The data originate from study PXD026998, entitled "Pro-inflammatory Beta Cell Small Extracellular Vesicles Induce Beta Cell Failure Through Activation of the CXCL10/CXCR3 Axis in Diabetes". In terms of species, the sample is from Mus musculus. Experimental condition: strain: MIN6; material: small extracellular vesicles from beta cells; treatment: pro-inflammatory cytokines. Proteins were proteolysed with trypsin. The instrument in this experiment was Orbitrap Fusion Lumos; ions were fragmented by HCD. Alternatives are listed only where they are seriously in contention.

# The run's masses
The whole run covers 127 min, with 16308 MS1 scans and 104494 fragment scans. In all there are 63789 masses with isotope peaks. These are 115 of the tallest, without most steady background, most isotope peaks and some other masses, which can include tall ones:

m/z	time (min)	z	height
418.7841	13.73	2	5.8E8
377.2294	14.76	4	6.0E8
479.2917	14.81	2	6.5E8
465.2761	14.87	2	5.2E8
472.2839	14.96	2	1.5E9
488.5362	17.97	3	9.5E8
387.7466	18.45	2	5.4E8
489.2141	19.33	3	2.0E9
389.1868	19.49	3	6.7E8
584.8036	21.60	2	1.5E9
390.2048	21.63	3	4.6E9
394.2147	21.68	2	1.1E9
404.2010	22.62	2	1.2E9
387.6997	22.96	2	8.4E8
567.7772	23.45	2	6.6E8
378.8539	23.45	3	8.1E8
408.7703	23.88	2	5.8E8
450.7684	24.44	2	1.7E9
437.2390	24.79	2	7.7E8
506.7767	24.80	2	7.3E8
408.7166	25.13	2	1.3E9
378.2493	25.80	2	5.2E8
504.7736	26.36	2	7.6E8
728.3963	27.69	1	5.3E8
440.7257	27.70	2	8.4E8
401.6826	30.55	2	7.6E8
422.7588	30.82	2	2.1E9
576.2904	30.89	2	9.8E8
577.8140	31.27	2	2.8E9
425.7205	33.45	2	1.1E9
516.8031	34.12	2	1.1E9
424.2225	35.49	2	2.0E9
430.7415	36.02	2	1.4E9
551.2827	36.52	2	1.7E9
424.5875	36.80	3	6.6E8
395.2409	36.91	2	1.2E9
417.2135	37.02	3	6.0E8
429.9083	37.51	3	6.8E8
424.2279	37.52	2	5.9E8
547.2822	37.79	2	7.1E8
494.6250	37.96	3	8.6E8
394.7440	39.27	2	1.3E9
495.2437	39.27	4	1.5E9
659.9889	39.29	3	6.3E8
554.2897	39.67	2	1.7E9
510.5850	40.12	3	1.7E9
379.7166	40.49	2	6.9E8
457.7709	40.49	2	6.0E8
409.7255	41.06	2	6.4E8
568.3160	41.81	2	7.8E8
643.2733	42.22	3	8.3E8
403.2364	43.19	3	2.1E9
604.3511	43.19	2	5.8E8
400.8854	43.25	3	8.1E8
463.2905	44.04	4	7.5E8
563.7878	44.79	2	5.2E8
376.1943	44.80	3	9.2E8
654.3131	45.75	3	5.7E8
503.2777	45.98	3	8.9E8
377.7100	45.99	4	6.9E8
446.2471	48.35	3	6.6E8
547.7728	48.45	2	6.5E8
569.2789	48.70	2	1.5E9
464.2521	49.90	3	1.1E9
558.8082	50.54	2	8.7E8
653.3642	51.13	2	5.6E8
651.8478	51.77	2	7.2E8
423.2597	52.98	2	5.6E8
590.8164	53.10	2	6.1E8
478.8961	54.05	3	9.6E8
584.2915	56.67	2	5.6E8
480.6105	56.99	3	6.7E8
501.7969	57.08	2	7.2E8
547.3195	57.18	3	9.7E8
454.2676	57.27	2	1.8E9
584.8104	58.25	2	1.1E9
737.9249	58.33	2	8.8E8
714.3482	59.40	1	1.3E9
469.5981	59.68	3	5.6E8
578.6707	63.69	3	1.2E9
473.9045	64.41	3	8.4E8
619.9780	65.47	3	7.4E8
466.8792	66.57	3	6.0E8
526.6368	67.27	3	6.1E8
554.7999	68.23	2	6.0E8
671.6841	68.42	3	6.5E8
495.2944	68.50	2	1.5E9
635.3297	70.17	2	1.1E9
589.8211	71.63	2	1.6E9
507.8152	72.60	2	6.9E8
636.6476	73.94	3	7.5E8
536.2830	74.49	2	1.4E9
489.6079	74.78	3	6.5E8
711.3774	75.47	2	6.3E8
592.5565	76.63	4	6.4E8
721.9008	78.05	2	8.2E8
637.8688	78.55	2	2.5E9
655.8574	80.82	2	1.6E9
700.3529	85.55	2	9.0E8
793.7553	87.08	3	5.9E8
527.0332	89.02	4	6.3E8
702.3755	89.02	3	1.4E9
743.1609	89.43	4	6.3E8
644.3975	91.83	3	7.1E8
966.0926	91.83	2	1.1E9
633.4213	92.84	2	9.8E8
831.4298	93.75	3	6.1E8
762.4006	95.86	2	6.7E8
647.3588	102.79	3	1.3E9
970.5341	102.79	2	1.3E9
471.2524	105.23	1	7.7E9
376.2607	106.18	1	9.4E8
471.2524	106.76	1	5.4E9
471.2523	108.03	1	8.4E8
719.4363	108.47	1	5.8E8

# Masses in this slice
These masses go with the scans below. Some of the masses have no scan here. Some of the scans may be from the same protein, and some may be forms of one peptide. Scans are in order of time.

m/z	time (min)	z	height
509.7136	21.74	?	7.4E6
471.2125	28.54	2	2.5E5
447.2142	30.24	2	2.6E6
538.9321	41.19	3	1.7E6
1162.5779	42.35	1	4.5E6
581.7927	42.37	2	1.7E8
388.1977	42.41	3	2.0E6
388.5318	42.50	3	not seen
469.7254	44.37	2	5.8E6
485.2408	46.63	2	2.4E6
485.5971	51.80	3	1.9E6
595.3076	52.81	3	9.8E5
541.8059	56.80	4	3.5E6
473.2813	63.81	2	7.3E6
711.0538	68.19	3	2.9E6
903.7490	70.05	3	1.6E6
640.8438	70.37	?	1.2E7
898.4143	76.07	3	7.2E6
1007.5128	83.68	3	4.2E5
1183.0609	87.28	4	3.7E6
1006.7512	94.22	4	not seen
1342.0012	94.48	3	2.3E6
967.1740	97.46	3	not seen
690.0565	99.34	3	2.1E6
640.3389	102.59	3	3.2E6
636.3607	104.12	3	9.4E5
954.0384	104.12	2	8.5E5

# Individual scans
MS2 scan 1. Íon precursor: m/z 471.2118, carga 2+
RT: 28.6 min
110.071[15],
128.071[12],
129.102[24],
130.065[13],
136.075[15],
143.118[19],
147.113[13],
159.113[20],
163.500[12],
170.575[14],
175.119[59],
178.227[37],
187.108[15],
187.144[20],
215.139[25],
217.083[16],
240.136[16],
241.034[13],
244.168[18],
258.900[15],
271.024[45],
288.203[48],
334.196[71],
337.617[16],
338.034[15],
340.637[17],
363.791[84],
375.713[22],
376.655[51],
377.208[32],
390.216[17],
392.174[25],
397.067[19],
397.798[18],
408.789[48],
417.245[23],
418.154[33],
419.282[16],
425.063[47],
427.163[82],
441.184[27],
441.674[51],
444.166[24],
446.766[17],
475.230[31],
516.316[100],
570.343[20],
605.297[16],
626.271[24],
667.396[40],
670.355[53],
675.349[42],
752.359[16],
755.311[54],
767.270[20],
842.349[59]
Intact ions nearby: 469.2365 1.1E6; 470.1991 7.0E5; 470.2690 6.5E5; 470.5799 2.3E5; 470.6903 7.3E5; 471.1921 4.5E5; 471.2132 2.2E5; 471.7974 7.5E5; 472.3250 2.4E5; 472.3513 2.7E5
What it could be: {"VSESFGC(cam)R": 0.90}
Fragment annotation: {"a(2)": 159.113, "y(1)": 175.119, "b(2)": 187.108, "y(3)": 392.174, "y(5)": 626.271, "y(6)": 755.311, "y(7)": 842.349}

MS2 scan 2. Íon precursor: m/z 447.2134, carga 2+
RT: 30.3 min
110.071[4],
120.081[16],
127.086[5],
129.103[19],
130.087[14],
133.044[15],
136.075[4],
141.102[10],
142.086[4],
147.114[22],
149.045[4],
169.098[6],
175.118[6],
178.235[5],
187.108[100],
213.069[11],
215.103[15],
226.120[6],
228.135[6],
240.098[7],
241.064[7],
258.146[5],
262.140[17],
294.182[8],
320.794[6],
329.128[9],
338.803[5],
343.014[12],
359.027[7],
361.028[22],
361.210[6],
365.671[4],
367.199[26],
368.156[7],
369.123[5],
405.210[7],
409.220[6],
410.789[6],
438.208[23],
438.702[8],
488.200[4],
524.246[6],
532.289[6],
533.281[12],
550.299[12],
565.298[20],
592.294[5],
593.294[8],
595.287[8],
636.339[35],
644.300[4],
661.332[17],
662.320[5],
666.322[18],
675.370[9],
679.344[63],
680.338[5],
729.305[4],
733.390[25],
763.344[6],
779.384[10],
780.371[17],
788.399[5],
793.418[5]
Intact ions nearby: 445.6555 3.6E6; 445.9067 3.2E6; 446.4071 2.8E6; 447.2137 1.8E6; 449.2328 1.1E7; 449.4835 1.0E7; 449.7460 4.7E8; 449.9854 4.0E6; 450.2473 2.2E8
What it could be: {"C(cam)PAGFVDK": 0.99}
Fragment annotation: {"F immonium": 120.081, "y(1)-H2O": 129.103, "y(1)-NH3": 130.087, "a(1)": 133.044, "y(1)": 147.114, "int PAG": 226.120, "y(2)": 262.140, "b(3)": 329.128, "y(3)": 361.210, "y(7)^2": 367.199, "p-H2O^2": 438.208, "p-NH3^2": 438.702, "y(5)": 565.298, "y(6)": 636.339, "b(7)-H2O": 729.305, "y(7)": 733.390}

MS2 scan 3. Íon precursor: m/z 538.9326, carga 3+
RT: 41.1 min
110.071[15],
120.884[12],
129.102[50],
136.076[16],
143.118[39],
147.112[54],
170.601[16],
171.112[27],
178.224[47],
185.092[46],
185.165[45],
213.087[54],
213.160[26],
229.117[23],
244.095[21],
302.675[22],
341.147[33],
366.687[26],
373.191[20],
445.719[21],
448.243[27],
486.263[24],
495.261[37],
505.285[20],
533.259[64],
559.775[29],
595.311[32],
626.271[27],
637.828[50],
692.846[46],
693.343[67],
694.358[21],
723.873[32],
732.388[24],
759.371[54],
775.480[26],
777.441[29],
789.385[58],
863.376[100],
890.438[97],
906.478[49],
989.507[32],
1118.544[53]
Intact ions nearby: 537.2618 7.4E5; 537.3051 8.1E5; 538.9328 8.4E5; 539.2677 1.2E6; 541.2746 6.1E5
What it could be: {"PDQGVEVTGHFETAK": 0.99}
Fragment annotation: {"H immonium": 110.071, "y(1)-H2O": 129.102, "y(1)": 147.112, "a(2)": 185.092, "b(2)": 213.087, "int VE": 229.117, "int DQ": 244.095, "b(3)": 341.147, "y(6)^2": 366.687, "y(8)^2": 445.719, "y(4)": 448.243, "y(9)^2": 495.261, "p-NH3^3": 533.259, "y(10)^2": 559.775, "y(5)": 595.311, "b(6)": 626.271, "y(12)^2": 637.828, "y(13)-H2O^2": 692.846, "y(13)-NH3^2": 693.343, "y(14)^2": 759.371, "y(7)": 789.385, "y(8)": 890.438, "y(9)": 989.507, "y(10)": 1118.544}

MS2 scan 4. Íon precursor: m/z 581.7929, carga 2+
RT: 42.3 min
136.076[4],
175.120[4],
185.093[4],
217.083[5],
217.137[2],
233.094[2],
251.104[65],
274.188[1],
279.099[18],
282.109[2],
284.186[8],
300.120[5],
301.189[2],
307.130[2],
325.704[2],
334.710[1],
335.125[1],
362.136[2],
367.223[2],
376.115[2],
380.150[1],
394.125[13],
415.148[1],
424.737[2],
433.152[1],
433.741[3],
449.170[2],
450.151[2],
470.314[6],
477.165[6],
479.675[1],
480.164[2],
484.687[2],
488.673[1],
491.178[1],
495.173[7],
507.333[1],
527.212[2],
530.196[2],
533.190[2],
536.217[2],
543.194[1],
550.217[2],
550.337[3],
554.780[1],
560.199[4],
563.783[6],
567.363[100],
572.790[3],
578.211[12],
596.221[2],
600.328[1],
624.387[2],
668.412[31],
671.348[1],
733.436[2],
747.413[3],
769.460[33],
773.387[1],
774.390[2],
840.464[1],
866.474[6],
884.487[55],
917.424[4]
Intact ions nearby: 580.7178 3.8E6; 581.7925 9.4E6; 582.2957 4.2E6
What it could be: {"DYDTTPPVVR": 0.99}
Fragment annotation: {"Y immonium": 136.076, "y(1)": 175.120, "int DT": 217.083, "a(2)": 251.104, "y(2)": 274.188, "b(2)": 279.099, "y(5)^2": 284.186, "y(6)-H2O^2": 325.704, "y(6)^2": 334.710, "int YDT-H2O": 362.136, "b(3)-H2O": 376.115, "int YDT": 380.150, "b(3)": 394.125, "y(8)-H2O^2": 433.741, "y(4)": 470.314, "b(4)-H2O": 477.165, "b(4)": 495.173, "y(5)-NH3": 550.337, "y(5)": 567.363, "p-H2O^2": 572.790, "b(5)-H2O": 578.211, "b(5)": 596.221, "y(6)": 668.412, "y(7)": 769.460, "y(8)-H2O": 866.474, "y(8)": 884.487}

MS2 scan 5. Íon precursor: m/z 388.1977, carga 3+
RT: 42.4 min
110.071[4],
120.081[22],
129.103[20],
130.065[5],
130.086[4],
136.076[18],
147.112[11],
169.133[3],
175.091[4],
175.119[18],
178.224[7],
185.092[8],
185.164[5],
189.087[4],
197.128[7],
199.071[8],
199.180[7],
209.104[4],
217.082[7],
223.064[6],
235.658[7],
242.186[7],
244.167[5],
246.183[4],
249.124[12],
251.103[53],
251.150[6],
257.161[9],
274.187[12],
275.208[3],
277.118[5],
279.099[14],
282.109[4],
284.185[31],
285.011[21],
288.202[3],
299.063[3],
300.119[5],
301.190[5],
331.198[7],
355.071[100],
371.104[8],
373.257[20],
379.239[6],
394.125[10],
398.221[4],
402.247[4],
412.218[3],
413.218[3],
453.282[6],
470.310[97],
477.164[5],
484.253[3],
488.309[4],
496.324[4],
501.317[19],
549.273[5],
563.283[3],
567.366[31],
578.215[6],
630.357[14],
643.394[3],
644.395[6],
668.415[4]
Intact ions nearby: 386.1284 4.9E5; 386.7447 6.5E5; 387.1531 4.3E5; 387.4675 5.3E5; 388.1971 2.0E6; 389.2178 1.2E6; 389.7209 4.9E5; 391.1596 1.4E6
The same neutral mass as scan 4, in a different charge state and at about the same time. The peaks in common include that scan's b(2), b(3), y(1), y(2), y(4), y(5), y(5)^2 and y(6).
What it could be: {"DYDTTPPVVR": 0.99}
Fragment annotation: {"Y immonium": 136.076, "int PV-CO": 169.133, "y(1)": 175.119, "int DT-CO": 189.087, "int PV": 197.128, "int DT-H2O": 199.071, "int DT": 217.082, "y(4)^2": 235.658, "a(2)": 251.103, "y(2)-NH3": 257.161, "y(2)": 274.187, "b(2)": 279.099, "y(5)^2": 284.185, "y(3)": 373.257, "b(3)": 394.125, "y(4)-NH3": 453.282, "y(4)": 470.310, "b(4)-H2O": 477.164, "y(5)": 567.366, "b(5)-H2O": 578.215, "y(6)": 668.415}

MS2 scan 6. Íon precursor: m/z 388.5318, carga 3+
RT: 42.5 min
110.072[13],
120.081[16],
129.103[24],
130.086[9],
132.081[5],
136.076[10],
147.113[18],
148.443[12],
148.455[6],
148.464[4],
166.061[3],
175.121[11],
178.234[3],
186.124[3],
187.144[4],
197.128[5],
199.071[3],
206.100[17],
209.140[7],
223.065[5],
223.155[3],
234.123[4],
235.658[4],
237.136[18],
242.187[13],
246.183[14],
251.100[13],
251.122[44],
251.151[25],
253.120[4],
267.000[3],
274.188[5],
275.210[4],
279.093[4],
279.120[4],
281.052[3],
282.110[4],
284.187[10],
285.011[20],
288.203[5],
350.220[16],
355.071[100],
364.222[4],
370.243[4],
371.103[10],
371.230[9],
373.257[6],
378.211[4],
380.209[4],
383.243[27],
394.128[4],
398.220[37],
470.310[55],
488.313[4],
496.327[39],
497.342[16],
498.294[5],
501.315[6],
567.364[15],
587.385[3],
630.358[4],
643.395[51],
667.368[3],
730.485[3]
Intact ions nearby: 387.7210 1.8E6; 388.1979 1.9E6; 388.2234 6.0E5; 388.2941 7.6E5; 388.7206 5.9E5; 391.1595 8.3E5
What it could be: {"DYDTTPPVVR isolated at M+1": 0.99}
Fragment annotation: {"Y immonium": 136.076, "y(1)": 175.121, "y(4)^2": 235.658, "a(2)": 251.100, "y(2)": 274.188, "b(2)": 279.093, "y(5)^2": 284.187, "y(3)": 373.257, "b(3)": 394.128, "y(4)": 470.310, "y(5)": 567.364}

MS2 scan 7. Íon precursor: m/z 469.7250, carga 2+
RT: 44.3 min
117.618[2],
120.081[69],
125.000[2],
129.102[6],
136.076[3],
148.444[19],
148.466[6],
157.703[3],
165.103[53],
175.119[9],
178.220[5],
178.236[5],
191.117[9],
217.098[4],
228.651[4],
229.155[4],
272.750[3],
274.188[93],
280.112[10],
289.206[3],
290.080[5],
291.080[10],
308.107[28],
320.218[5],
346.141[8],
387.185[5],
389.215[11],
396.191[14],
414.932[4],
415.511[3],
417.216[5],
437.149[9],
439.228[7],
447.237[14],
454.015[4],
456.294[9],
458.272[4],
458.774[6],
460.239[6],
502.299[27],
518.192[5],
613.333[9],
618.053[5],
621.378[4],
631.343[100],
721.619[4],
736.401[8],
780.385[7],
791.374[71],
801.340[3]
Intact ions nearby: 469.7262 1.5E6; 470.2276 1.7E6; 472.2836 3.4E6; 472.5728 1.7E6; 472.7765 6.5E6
What it could be: {"FC(cam)EIDVR": 0.99}
Fragment annotation: {"F immonium": 120.081, "y(1)": 175.119, "y(2)": 274.188, "a(2)": 280.112, "int C(cam)E": 290.080, "b(2)": 308.107, "y(6)-H2O^2": 387.185, "y(3)": 389.215, "y(6)^2": 396.191, "b(3)": 437.149, "y(4)": 502.299, "int C(cam)EID": 518.192, "y(5)-H2O": 613.333, "y(5)": 631.343, "y(6)": 791.374}

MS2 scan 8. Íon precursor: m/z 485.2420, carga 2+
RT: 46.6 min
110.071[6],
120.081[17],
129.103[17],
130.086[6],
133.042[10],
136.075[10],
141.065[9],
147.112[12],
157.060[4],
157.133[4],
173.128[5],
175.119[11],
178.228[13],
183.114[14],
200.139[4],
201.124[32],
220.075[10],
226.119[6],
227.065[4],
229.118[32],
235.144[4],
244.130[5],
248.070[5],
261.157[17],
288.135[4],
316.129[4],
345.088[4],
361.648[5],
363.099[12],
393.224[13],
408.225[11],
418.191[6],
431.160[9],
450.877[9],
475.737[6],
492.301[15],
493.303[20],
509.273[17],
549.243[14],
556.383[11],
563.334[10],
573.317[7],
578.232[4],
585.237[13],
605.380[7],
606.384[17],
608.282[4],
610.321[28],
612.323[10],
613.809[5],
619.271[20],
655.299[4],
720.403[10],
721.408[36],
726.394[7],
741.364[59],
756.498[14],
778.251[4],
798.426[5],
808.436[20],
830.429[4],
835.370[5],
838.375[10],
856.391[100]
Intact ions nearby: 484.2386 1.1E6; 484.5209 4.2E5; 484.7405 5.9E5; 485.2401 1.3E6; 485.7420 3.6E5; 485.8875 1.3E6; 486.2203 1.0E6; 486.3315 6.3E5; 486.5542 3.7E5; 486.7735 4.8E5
What it could be: {"IDMTTFNK": 0.99}
Fragment annotation: {"F immonium": 120.081, "y(1)-H2O": 129.103, "y(1)-NH3": 130.086, "y(1)": 147.112, "a(2)": 201.124, "b(2)": 229.118, "y(2)-NH3": 244.130, "y(2)": 261.157, "y(3)": 408.225, "y(4)": 509.273, "y(5)": 610.321, "y(6)": 741.364, "y(7)-H2O": 838.375, "y(7)": 856.391}
Further peaks fit a co-eluting peptide: C(cam)SDIVFAR (2+, m/z 484.24): y(1) 175.119, b(2) 248.070, b(3) 363.099, y(3) 393.224, y(5) 605.380, y(6) 720.403

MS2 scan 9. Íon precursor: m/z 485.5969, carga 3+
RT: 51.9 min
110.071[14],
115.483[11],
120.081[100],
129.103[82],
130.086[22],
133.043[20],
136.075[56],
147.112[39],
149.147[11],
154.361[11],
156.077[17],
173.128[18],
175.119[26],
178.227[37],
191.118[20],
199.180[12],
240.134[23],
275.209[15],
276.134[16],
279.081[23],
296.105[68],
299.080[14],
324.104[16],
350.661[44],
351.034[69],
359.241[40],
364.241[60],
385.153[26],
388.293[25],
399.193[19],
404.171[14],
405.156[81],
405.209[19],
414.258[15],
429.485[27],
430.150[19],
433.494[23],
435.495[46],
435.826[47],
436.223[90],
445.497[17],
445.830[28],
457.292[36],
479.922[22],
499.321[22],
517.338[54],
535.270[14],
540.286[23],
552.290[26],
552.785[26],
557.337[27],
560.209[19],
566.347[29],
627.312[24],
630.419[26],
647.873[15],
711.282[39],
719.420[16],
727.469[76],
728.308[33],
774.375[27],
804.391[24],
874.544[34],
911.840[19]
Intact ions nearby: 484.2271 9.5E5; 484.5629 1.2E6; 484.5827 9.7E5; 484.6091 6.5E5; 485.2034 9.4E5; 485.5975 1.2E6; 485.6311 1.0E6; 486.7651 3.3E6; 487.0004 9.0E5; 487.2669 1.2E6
What it could be: {"C(cam)YEKFPLELKK": 0.99}
Fragment annotation: {"F immonium": 120.081, "y(1)-H2O": 129.103, "y(1)-NH3": 130.086, "a(1)": 133.043, "Y immonium": 136.075, "y(1)": 147.112, "y(2)": 275.209, "a(2)": 296.105, "b(2)": 324.104, "y(6)^2": 364.241, "y(3)": 388.293, "b(6)-H2O^2": 404.171, "p-NH3^3": 479.922, "y(4)-H2O": 499.321, "y(4)": 517.338, "y(9)-H2O^2": 557.337, "y(9)^2": 566.347, "y(5)": 630.419, "y(10)^2": 647.873, "b(5)-NH3": 711.282, "y(6)": 727.469, "b(5)": 728.308, "y(7)": 874.544}

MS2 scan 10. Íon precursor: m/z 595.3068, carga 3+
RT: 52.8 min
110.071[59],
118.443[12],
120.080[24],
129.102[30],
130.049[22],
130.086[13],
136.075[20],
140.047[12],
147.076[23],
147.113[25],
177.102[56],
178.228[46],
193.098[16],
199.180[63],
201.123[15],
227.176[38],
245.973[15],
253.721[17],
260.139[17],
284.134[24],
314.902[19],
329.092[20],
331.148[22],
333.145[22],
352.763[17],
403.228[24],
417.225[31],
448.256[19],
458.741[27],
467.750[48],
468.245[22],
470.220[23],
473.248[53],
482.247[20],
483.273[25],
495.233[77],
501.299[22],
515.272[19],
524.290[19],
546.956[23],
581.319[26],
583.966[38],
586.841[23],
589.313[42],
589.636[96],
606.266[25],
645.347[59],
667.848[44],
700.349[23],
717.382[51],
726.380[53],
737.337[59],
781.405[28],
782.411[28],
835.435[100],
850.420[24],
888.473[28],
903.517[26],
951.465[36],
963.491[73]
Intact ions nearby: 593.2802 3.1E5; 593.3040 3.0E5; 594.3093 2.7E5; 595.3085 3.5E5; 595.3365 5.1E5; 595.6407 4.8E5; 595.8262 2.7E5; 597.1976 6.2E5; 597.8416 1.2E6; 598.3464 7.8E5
What it could be: {"GFQHLLHTLNQPNHQ": 0.99}
Fragment annotation: {"H immonium": 110.071, "F immonium": 120.080, "y(1)-NH3": 130.049, "y(1)": 147.076, "a(2)": 177.102, "int LL-CO": 199.180, "int LL": 227.176, "y(2)": 284.134, "b(7)^2": 417.225, "b(8)-H2O^2": 458.741, "b(8)^2": 467.750, "b(4)": 470.220, "y(4)": 495.233, "int HLLH": 501.299, "b(9)^2": 524.290, "b(10)^2": 581.319, "p-NH3^3": 589.636, "y(5)-NH3": 606.266, "b(11)^2": 645.347, "y(12)-H2O^2": 717.382, "y(12)^2": 726.380, "y(6)": 737.337, "y(13)-H2O^2": 781.405, "y(7)": 850.420, "y(8)": 951.465}

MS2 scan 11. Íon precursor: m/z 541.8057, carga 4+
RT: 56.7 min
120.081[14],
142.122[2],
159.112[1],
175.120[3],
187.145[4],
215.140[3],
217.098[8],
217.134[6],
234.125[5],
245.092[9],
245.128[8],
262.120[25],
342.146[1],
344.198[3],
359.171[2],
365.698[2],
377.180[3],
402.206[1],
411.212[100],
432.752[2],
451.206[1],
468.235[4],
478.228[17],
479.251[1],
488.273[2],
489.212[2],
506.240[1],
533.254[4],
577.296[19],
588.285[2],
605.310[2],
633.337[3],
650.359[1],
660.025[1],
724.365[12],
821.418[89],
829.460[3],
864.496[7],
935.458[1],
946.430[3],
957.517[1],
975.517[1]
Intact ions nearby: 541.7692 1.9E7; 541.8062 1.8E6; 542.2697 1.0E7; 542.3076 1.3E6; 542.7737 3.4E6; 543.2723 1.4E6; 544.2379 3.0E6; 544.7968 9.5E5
What it could be: {"LTPGVHELPVQQPEQHILK isolated at M+1": 0.35, "other": 0.65}
Fragment annotation: {"y(3)^2": 187.145, "b(2)": 215.140, "y(7)^2": 432.752, "y(8)-NH3^2": 488.273, "b(12)^2": 650.359, "b(8)-H2O": 829.460, "y(7)": 864.496}

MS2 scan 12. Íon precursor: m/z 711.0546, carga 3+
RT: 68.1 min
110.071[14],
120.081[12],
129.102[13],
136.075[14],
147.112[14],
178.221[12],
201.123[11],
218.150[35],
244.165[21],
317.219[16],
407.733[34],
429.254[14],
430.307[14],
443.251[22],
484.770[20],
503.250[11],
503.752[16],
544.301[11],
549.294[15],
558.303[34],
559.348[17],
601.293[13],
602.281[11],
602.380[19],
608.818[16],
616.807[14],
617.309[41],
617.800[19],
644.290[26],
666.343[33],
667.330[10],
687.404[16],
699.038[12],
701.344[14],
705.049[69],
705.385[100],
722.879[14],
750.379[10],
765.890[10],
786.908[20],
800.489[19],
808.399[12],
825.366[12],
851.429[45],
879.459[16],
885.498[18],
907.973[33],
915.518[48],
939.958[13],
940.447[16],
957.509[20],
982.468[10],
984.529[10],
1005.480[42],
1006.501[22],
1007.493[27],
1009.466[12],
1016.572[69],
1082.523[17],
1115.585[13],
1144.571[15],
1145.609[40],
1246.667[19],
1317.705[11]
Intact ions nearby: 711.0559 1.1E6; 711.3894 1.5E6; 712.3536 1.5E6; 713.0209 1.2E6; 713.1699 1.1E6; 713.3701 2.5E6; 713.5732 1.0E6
What it could be: {"LRGKFPDATETDLQELVAK": 0.99}
Fragment annotation: {"F immonium": 120.081, "y(1)-H2O": 129.102, "y(1)": 147.112, "y(2)-NH3": 201.123, "y(2)": 218.150, "y(3)": 317.219, "b(7)^2": 407.733, "y(4)": 430.307, "b(8)^2": 443.251, "b(9)-H2O^2": 484.770, "b(10)-H2O^2": 549.294, "b(10)^2": 558.303, "y(5)": 559.348, "b(5)": 602.380, "b(11)^2": 608.818, "b(12)^2": 666.343, "y(6)": 687.404, "p-H2O^3": 705.049, "p-NH3^3": 705.385, "b(13)^2": 722.879, "b(14)^2": 786.908, "y(7)": 800.489, "b(15)^2": 851.429, "b(8)": 885.498, "b(16)^2": 907.973, "y(8)": 915.518, "b(17)^2": 957.509, "y(9)": 1016.572, "b(10)": 1115.585, "y(10)": 1145.609, "y(11)": 1246.667, "y(12)": 1317.705}

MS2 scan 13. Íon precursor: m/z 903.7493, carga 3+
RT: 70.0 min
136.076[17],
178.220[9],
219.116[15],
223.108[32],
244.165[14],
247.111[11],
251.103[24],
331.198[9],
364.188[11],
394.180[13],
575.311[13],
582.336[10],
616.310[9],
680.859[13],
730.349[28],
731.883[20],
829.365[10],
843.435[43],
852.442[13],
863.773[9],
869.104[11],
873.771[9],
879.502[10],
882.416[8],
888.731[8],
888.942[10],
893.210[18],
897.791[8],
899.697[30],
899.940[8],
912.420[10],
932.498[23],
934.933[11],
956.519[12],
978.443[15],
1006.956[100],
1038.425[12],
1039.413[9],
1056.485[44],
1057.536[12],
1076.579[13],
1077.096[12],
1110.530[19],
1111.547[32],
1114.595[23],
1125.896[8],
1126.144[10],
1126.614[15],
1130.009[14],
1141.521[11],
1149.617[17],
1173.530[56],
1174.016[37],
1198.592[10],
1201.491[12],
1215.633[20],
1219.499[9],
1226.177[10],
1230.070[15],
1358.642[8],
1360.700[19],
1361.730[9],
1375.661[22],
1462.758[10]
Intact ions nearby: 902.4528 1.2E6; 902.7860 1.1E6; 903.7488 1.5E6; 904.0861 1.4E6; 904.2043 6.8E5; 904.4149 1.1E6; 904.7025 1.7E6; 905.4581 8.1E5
What it could be: {"SYLSM(ox)VGSC(cam)C(cam)TSPNPTVC(cam)FLKER": 0.90}
Fragment annotation: {"Y immonium": 136.076, "a(2)": 223.108, "b(2)": 251.103, "b(3)": 364.188, "y(9)^2": 575.311, "y(11)^2": 680.859, "y(6)": 852.442, "p-CH4SO^3": 882.416, "y(15)^2": 934.933, "y(16)^2": 978.443, "y(17)^2": 1006.956, "y(18)^2": 1056.485, "y(19)^2": 1130.009, "y(20)-CH4SO^2": 1141.521, "y(9)": 1149.617, "y(20)^2": 1173.530, "y(21)^2": 1230.070, "y(11)": 1360.700}

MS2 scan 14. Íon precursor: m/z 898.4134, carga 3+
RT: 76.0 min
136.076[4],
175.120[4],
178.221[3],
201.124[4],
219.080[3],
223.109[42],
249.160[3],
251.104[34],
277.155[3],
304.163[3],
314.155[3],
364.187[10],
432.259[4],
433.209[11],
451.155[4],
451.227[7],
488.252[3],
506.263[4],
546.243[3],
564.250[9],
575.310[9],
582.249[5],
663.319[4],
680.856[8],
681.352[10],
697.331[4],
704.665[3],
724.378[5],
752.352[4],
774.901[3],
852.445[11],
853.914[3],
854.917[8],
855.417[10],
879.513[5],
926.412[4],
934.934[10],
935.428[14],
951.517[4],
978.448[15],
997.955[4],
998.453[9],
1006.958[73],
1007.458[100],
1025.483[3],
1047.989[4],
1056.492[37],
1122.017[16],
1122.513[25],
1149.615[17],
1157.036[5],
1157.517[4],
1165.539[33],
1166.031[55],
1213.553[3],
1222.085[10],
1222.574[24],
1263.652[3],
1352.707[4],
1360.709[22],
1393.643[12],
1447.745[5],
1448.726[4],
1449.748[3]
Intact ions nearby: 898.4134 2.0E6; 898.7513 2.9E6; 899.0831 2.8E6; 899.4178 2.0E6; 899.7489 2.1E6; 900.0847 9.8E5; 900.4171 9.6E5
Against scan 13, the neutral mass is about 16.01 Da lighter. Shared peaks include that scan's y(9), y(9)^2, y(11), y(11)^2, y(15)^2, y(16)^2, y(17)^2 and y(18)^2. Shifted by that mass, divided by the ion's charge: that scan's y(19)^2 to 1122.017, y(20)^2 to 1165.539, y(21)^2 to 1222.085.
What it could be: {"SYLSMVGSC(cam)C(cam)TSPNPTVC(cam)FLKER": 0.99}
Fragment annotation: {"Y immonium": 136.076, "y(1)": 175.120, "int LS": 201.124, "int SM": 219.080, "a(2)": 223.109, "int YL-CO": 249.160, "b(2)": 251.104, "int YL": 277.155, "y(2)": 304.163, "b(3)": 364.187, "y(3)": 432.259, "b(4)-H2O": 433.209, "b(4)": 451.227, "b(5)-H2O": 564.250, "y(9)^2": 575.310, "b(6)-H2O": 663.319, "y(11)^2": 680.856, "y(11)^2+i": 681.352, "y(12)^2": 724.378, "y(13)^2": 774.901, "y(6)": 852.445, "y(14)^2": 854.917, "y(14)^2+i": 855.417, "y(15)-NH3^2": 926.412, "y(15)^2": 934.934, "y(15)^2+i": 935.428, "y(7)": 951.517, "y(16)^2": 978.448, "y(17)-H2O^2": 997.955, "y(17)-NH3^2": 998.453, "y(17)^2": 1006.958, "y(17)^2+i": 1007.458, "y(18)-NH3^2": 1047.989, "y(18)^2": 1056.492, "y(19)^2": 1122.017, "y(19)^2+i": 1122.513, "y(9)": 1149.615, "y(20)-NH3^2": 1157.036, "y(20)^2": 1165.539, "y(20)^2+i": 1166.031, "y(21)-NH3^2": 1213.553, "y(21)^2": 1222.085, "y(10)": 1263.652, "y(11)": 1360.709, "y(12)": 1447.745}

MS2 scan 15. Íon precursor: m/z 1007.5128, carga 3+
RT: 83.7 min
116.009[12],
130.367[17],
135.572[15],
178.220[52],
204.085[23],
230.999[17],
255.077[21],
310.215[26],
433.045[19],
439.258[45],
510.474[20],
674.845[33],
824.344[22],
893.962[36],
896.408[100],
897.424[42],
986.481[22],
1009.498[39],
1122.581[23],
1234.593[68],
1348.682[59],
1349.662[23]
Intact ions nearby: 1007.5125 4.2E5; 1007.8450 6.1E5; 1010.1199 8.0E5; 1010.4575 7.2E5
What it could be: {"YASIC(cam)QQNGIVPIVEPEILPDGDHDLK": 0.60, "other": 0.40}
Fragment annotation: {"int IVP": 310.215, "int PIVE": 439.258, "y(12)^2": 674.845, "y(16)^2": 893.962, "y(8)": 896.408, "y(9)": 1009.498, "y(10)": 1122.581, "b(11)": 1234.593, "y(12)": 1348.682}

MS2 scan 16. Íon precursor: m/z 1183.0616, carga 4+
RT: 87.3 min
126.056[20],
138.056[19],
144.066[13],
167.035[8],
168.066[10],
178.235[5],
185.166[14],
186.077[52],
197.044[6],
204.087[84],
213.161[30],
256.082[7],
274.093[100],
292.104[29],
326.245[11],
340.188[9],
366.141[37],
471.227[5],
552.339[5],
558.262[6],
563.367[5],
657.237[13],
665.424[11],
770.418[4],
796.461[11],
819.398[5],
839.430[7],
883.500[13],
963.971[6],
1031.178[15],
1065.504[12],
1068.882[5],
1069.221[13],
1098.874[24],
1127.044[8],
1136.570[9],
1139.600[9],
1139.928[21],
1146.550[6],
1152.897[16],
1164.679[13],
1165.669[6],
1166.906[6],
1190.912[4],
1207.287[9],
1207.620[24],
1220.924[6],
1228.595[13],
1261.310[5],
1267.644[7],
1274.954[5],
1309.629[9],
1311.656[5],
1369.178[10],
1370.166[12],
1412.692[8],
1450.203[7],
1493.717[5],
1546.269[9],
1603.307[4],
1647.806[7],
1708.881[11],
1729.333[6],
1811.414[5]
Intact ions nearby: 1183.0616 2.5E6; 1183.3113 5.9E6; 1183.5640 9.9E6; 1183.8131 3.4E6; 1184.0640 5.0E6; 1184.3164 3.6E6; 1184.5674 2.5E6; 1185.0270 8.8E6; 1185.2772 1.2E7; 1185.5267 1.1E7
What it could be: none found

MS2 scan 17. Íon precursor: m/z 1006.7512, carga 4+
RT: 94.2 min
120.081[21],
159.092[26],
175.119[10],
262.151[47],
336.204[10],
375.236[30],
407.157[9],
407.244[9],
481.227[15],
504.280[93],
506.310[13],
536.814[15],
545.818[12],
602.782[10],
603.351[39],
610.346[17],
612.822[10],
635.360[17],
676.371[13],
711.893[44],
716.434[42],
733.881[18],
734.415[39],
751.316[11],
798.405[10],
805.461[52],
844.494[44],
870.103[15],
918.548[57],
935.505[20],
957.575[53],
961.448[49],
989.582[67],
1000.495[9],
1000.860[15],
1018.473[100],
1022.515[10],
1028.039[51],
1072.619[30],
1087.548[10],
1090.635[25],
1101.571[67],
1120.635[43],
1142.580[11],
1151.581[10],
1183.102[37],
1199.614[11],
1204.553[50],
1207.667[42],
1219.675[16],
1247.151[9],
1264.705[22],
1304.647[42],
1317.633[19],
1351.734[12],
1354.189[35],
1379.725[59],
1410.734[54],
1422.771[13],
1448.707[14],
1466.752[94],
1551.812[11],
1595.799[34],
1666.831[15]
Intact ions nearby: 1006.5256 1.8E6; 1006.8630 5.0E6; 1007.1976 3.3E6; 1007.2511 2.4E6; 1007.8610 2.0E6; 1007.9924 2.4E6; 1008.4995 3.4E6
What it could be: {"LLLQNTDRFSSHVSGTLGQFYQDVLWGPLDTADDSK": 0.90}
Fragment annotation: {"F immonium": 120.081, "W immonium": 159.092, "int YQD": 407.157, "y(9)^2": 481.227, "y(11)^2": 602.782, "y(7)": 751.316, "b(23)^3": 870.103, "b(17)^2": 935.505, "y(9)": 961.448, "y(10)": 1018.473, "b(19)^2": 1028.039, "b(20)^2": 1101.571, "b(21)^2": 1183.102, "y(11)": 1204.553, "b(22)^2": 1247.151, "b(23)^2": 1304.647, "y(12)": 1317.633, "b(24)^2": 1354.189, "b(25)^2": 1410.734}
Further peaks fit a co-eluting peptide: VVHAVEVALATFNAESNGSYLQLVEISR (3+, m/z 1006.20): y(1) 175.119, y(2) 262.151, b(3) 336.204, y(3) 375.236, b(4) 407.244, y(4) 504.280, b(5) 506.310, y(5) 603.351, y(6) 716.434, b(8) 805.461, y(7) 844.494, b(9) 918.548, y(8) 957.575, b(10) 989.582, b(11) 1090.635, y(9) 1120.635, y(10) 1207.667, b(13) 1351.734, b(14) 1422.771

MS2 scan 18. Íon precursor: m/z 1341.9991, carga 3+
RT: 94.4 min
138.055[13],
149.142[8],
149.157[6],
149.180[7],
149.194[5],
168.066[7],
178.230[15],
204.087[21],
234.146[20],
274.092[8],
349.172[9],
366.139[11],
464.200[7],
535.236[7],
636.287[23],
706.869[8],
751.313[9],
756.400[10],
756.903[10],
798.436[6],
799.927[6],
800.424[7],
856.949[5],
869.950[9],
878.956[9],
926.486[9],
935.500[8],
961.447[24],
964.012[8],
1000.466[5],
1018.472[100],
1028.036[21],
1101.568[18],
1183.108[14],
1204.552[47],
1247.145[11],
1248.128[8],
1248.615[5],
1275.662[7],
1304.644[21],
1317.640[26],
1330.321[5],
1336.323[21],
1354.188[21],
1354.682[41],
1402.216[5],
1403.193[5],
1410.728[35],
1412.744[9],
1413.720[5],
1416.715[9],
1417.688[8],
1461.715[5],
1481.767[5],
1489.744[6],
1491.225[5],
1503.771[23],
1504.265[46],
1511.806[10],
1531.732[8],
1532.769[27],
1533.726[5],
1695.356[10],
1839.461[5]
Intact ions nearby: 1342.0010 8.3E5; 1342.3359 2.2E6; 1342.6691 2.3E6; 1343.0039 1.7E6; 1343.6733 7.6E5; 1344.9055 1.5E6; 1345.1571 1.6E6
The same neutral mass as scan 17, at another charge and at about the same time. Recurring here: that scan's b(23)^2, b(24)^2, b(25)^2, y(7), y(9), y(10), y(11) and y(12).
What it could be: {"LLLQNTDRFSSHVSGTLGQFYQDVLWGPLDTADDSK": 0.99}
Fragment annotation: {"y(2)": 234.146, "y(3)": 349.172, "y(4)": 464.200, "y(5)": 535.236, "y(6)": 636.287, "b(12)^2": 706.869, "y(7)": 751.313, "b(13)^2": 756.400, "b(13)^2+i": 756.903, "b(7)": 798.436, "b(14)^2": 799.927, "b(14)^2+i": 800.424, "b(16)-H2O^2": 869.950, "b(16)^2": 878.956, "b(17)-H2O^2": 926.486, "b(17)^2": 935.500, "y(9)": 961.447, "b(18)^2": 964.012, "y(10)-H2O": 1000.466, "y(10)": 1018.472, "b(19)^2": 1028.036, "b(20)^2": 1101.568, "b(21)^2": 1183.108, "y(11)": 1204.552, "b(22)^2": 1247.145, "b(11)": 1275.662, "b(23)^2": 1304.644, "y(12)": 1317.640, "p-NH3^3": 1336.323, "b(24)^2": 1354.188, "b(24)^2+i": 1354.682, "b(25)-NH3^2": 1402.216, "b(25)^2": 1410.728, "b(12)": 1412.744, "y(13)": 1416.715, "b(26)^2": 1503.771, "b(26)^2+i": 1504.265, "b(13)": 1511.806, "y(14)": 1531.732}

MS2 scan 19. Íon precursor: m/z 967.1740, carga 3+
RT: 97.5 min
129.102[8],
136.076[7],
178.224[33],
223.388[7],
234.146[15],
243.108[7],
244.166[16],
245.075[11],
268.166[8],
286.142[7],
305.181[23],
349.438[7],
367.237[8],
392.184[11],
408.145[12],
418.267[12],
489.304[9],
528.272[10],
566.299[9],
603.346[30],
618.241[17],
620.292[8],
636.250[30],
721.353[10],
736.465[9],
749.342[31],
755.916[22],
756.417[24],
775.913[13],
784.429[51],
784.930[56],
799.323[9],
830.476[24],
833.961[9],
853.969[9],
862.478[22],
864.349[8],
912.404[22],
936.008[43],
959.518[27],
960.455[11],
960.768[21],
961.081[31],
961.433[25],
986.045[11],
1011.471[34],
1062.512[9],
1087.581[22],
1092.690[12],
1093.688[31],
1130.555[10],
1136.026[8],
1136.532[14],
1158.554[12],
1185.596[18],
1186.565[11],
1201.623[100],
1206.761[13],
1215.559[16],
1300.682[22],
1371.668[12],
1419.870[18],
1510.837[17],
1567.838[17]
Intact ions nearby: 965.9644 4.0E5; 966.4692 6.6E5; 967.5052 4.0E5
What it could be: unidentified

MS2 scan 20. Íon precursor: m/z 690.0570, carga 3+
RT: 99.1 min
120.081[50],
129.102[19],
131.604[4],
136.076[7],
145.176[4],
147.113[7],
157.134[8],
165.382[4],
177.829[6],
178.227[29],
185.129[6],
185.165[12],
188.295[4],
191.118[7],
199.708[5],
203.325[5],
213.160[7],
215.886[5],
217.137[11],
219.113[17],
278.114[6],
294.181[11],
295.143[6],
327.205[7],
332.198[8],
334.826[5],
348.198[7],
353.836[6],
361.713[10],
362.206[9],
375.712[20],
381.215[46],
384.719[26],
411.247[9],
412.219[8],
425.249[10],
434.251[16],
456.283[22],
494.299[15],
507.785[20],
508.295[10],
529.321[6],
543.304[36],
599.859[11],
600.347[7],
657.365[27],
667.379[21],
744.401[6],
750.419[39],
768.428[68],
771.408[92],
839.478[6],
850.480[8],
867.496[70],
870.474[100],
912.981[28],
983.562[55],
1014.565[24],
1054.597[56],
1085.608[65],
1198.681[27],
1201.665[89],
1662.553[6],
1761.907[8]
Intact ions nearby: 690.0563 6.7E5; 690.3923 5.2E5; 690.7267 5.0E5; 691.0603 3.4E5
What it could be: {"KVLDPNTVFALVNYISFK": 0.99}
Fragment annotation: {"F immonium": 120.081, "y(1)-H2O": 129.102, "Y immonium": 136.076, "y(1)": 147.113, "int AL-CO": 157.134, "int AL": 185.129, "int VL-CO": 185.165, "int FA-CO": 191.118, "int VL": 213.160, "int FA": 219.113, "int NY": 278.114, "y(2)": 294.181, "int LVN": 327.205, "int FAL": 332.198, "b(7)-H2O^2": 375.712, "y(3)": 381.215, "b(7)^2": 384.719, "int PNTV": 412.219, "b(8)-H2O^2": 425.249, "b(8)^2": 434.251, "b(4)": 456.283, "y(4)": 494.299, "b(9)^2": 507.785, "b(10)^2": 543.304, "y(5)": 657.365, "b(6)": 667.379, "b(7)-H2O": 750.419, "b(7)": 768.428, "y(6)": 771.408, "b(8)": 867.496, "y(7)": 870.474, "y(8)": 983.562, "b(9)": 1014.565, "y(9)": 1054.597, "b(10)": 1085.608, "b(11)": 1198.681, "y(10)": 1201.665}

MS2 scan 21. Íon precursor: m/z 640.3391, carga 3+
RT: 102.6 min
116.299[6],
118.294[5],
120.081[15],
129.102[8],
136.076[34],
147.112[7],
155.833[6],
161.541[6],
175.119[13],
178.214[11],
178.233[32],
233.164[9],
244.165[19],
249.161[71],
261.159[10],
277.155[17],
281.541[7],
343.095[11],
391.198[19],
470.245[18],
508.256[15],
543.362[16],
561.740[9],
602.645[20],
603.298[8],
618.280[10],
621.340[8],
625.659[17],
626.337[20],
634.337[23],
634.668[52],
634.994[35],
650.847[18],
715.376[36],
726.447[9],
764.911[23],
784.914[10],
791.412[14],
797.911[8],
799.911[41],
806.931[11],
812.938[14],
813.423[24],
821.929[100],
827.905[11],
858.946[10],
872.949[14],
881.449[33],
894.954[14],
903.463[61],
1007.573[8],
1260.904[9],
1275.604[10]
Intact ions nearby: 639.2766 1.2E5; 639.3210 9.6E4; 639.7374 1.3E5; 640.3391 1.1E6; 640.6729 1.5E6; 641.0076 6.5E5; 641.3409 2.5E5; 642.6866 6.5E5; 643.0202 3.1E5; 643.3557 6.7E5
What it could be: {"LYNVEATSYALLALLAR, carrying a calcium ion in place of two protons (+37.947 Da) at an undetermined site": 0.40, "other": 0.60}
Fragment annotation: {"Y immonium": 136.076, "y(1)": 175.119, "a(2)": 249.161, "b(2)": 277.155, "b(3)": 391.198, "y(5)": 543.362, "y(16)^3": 602.645, "p-H2O^3": 634.337, "p-NH3^3": 634.668, "y(13)^2": 715.376, "y(14)^2": 764.911, "y(15)-NH3^2": 813.423, "y(15)^2": 821.929, "y(16)-NH3^2": 894.954, "y(16)^2": 903.463}

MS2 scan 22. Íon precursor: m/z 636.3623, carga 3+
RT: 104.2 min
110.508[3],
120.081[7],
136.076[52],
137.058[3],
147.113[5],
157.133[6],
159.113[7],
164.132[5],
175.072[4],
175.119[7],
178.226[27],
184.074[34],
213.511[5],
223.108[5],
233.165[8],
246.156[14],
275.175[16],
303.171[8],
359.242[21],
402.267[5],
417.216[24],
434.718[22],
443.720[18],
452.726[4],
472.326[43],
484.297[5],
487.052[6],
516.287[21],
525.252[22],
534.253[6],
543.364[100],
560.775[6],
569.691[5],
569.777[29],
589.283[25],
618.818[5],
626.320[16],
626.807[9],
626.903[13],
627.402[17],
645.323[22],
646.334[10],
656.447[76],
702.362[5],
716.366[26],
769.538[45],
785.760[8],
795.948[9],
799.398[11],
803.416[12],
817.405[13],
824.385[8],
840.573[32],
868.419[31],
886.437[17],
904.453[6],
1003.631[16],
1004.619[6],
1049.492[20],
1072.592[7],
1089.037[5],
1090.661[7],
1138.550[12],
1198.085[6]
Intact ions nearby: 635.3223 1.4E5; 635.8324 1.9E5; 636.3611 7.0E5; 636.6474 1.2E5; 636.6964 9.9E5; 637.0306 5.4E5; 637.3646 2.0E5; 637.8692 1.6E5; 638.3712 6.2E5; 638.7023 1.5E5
What it could be: {"(+26)-LYNVEATSYALLALLAR": 0.75, "other": 0.25}
Fragment annotation: {"Y immonium": 136.076, "y(1)": 175.119, "y(2)": 246.156, "a(2)": 275.175, "b(2)": 303.171, "y(3)": 359.242, "b(3)": 417.216, "y(4)": 472.326, "b(4)": 516.287, "y(5)": 543.364, "b(5)": 645.323, "y(6)": 656.447, "b(6)": 716.366, "y(7)": 769.538, "b(7)-H2O": 799.398, "b(7)": 817.405, "y(8)": 840.573, "b(8)-H2O": 886.437, "b(8)": 904.453, "y(9)": 1003.631, "b(9)-H2O": 1049.492, "y(10)": 1090.661, "b(10)": 1138.550}

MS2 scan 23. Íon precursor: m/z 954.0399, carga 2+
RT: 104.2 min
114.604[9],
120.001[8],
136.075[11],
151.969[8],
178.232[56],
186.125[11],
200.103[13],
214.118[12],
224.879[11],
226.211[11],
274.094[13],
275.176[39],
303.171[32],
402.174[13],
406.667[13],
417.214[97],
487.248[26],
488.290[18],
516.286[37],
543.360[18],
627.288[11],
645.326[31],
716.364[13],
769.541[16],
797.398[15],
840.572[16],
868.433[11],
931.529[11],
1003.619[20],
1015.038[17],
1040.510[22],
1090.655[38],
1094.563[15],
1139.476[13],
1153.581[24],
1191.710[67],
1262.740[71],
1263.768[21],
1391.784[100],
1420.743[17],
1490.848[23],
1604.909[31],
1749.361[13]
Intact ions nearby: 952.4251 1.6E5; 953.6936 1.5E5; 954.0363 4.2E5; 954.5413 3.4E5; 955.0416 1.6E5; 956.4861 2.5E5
What it could be: {"(+26)-LYNVEATSYALLALLAR": 0.85, "other": 0.15}
Fragment annotation: {"Y immonium": 136.075, "int NV-CO": 186.125, "int NV": 214.118, "a(2)": 275.176, "b(2)": 303.171, "b(3)": 417.214, "a(4)": 488.290, "b(4)": 516.286, "y(5)": 543.360, "b(5)": 645.326, "b(6)": 716.364, "y(7)": 769.541, "y(8)": 840.572, "y(9)": 1003.619, "y(10)": 1090.655, "y(11)": 1191.710, "y(12)": 1262.740, "y(13)": 1391.784, "y(14)": 1490.848, "y(15)": 1604.909}

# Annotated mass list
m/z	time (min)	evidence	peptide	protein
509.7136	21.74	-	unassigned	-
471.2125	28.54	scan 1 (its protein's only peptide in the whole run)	VSESFGC(cam)R	Atm (rests on one peptide)
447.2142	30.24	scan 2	C(cam)PAGFVDK	Dlk1
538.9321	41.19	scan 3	PDQGVEVTGHFETAK	-
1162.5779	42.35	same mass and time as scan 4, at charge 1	DYDTTPPVVR	-
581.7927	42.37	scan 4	DYDTTPPVVR	-
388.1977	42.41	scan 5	DYDTTPPVVR	-
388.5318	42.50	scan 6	DYDTTPPVVR isolated at M+1	-
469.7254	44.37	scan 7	FC(cam)EIDVR	Dlk1
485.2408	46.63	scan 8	IDMTTFNK	Dlk1
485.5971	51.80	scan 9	C(cam)YEKFPLELKK	Lims1
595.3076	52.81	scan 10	GFQHLLHTLNQPNHQ	-
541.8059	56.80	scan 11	LTPGVHELPVQQPEQHILK isolated at M+1 (only a guess)	Dlk1, if the peptide is right
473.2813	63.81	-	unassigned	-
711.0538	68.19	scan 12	LRGKFPDATETDLQELVAK	-
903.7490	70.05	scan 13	SYLSM(ox)VGSC(cam)C(cam)TSPNPTVC(cam)FLKER	-
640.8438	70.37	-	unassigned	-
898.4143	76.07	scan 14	SYLSMVGSC(cam)C(cam)TSPNPTVC(cam)FLKER	-
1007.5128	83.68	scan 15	YASIC(cam)QQNGIVPIVEPEILPDGDHDLK (uncertain)	Aldoa (or a close relative), if the peptide is right
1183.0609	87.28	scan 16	unassigned	-
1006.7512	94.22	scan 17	LLLQNTDRFSSHVSGTLGQFYQDVLWGPLDTADDSK	-
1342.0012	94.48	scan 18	LLLQNTDRFSSHVSGTLGQFYQDVLWGPLDTADDSK	-
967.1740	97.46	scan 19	unassigned	-
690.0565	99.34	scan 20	KVLDPNTVFALVNYISFK	-
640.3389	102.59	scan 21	LYNVEATSYALLALLAR with a calcium ion in place of two protons (+37.947 Da); the site is not settled (only a guess)	-
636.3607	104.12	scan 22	(+26)-LYNVEATSYALLALLAR (uncertain)	-
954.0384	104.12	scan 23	(+26)-LYNVEATSYALLALLAR	-

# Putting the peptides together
- Scans 2, 7 and 8: 3 peptides of Protein delta homolog 1 (Dlk1, Q09163). These scans cover residues 84-90, 198-205 and 371-378 of its 385 residues. Scan 11 may belong here too.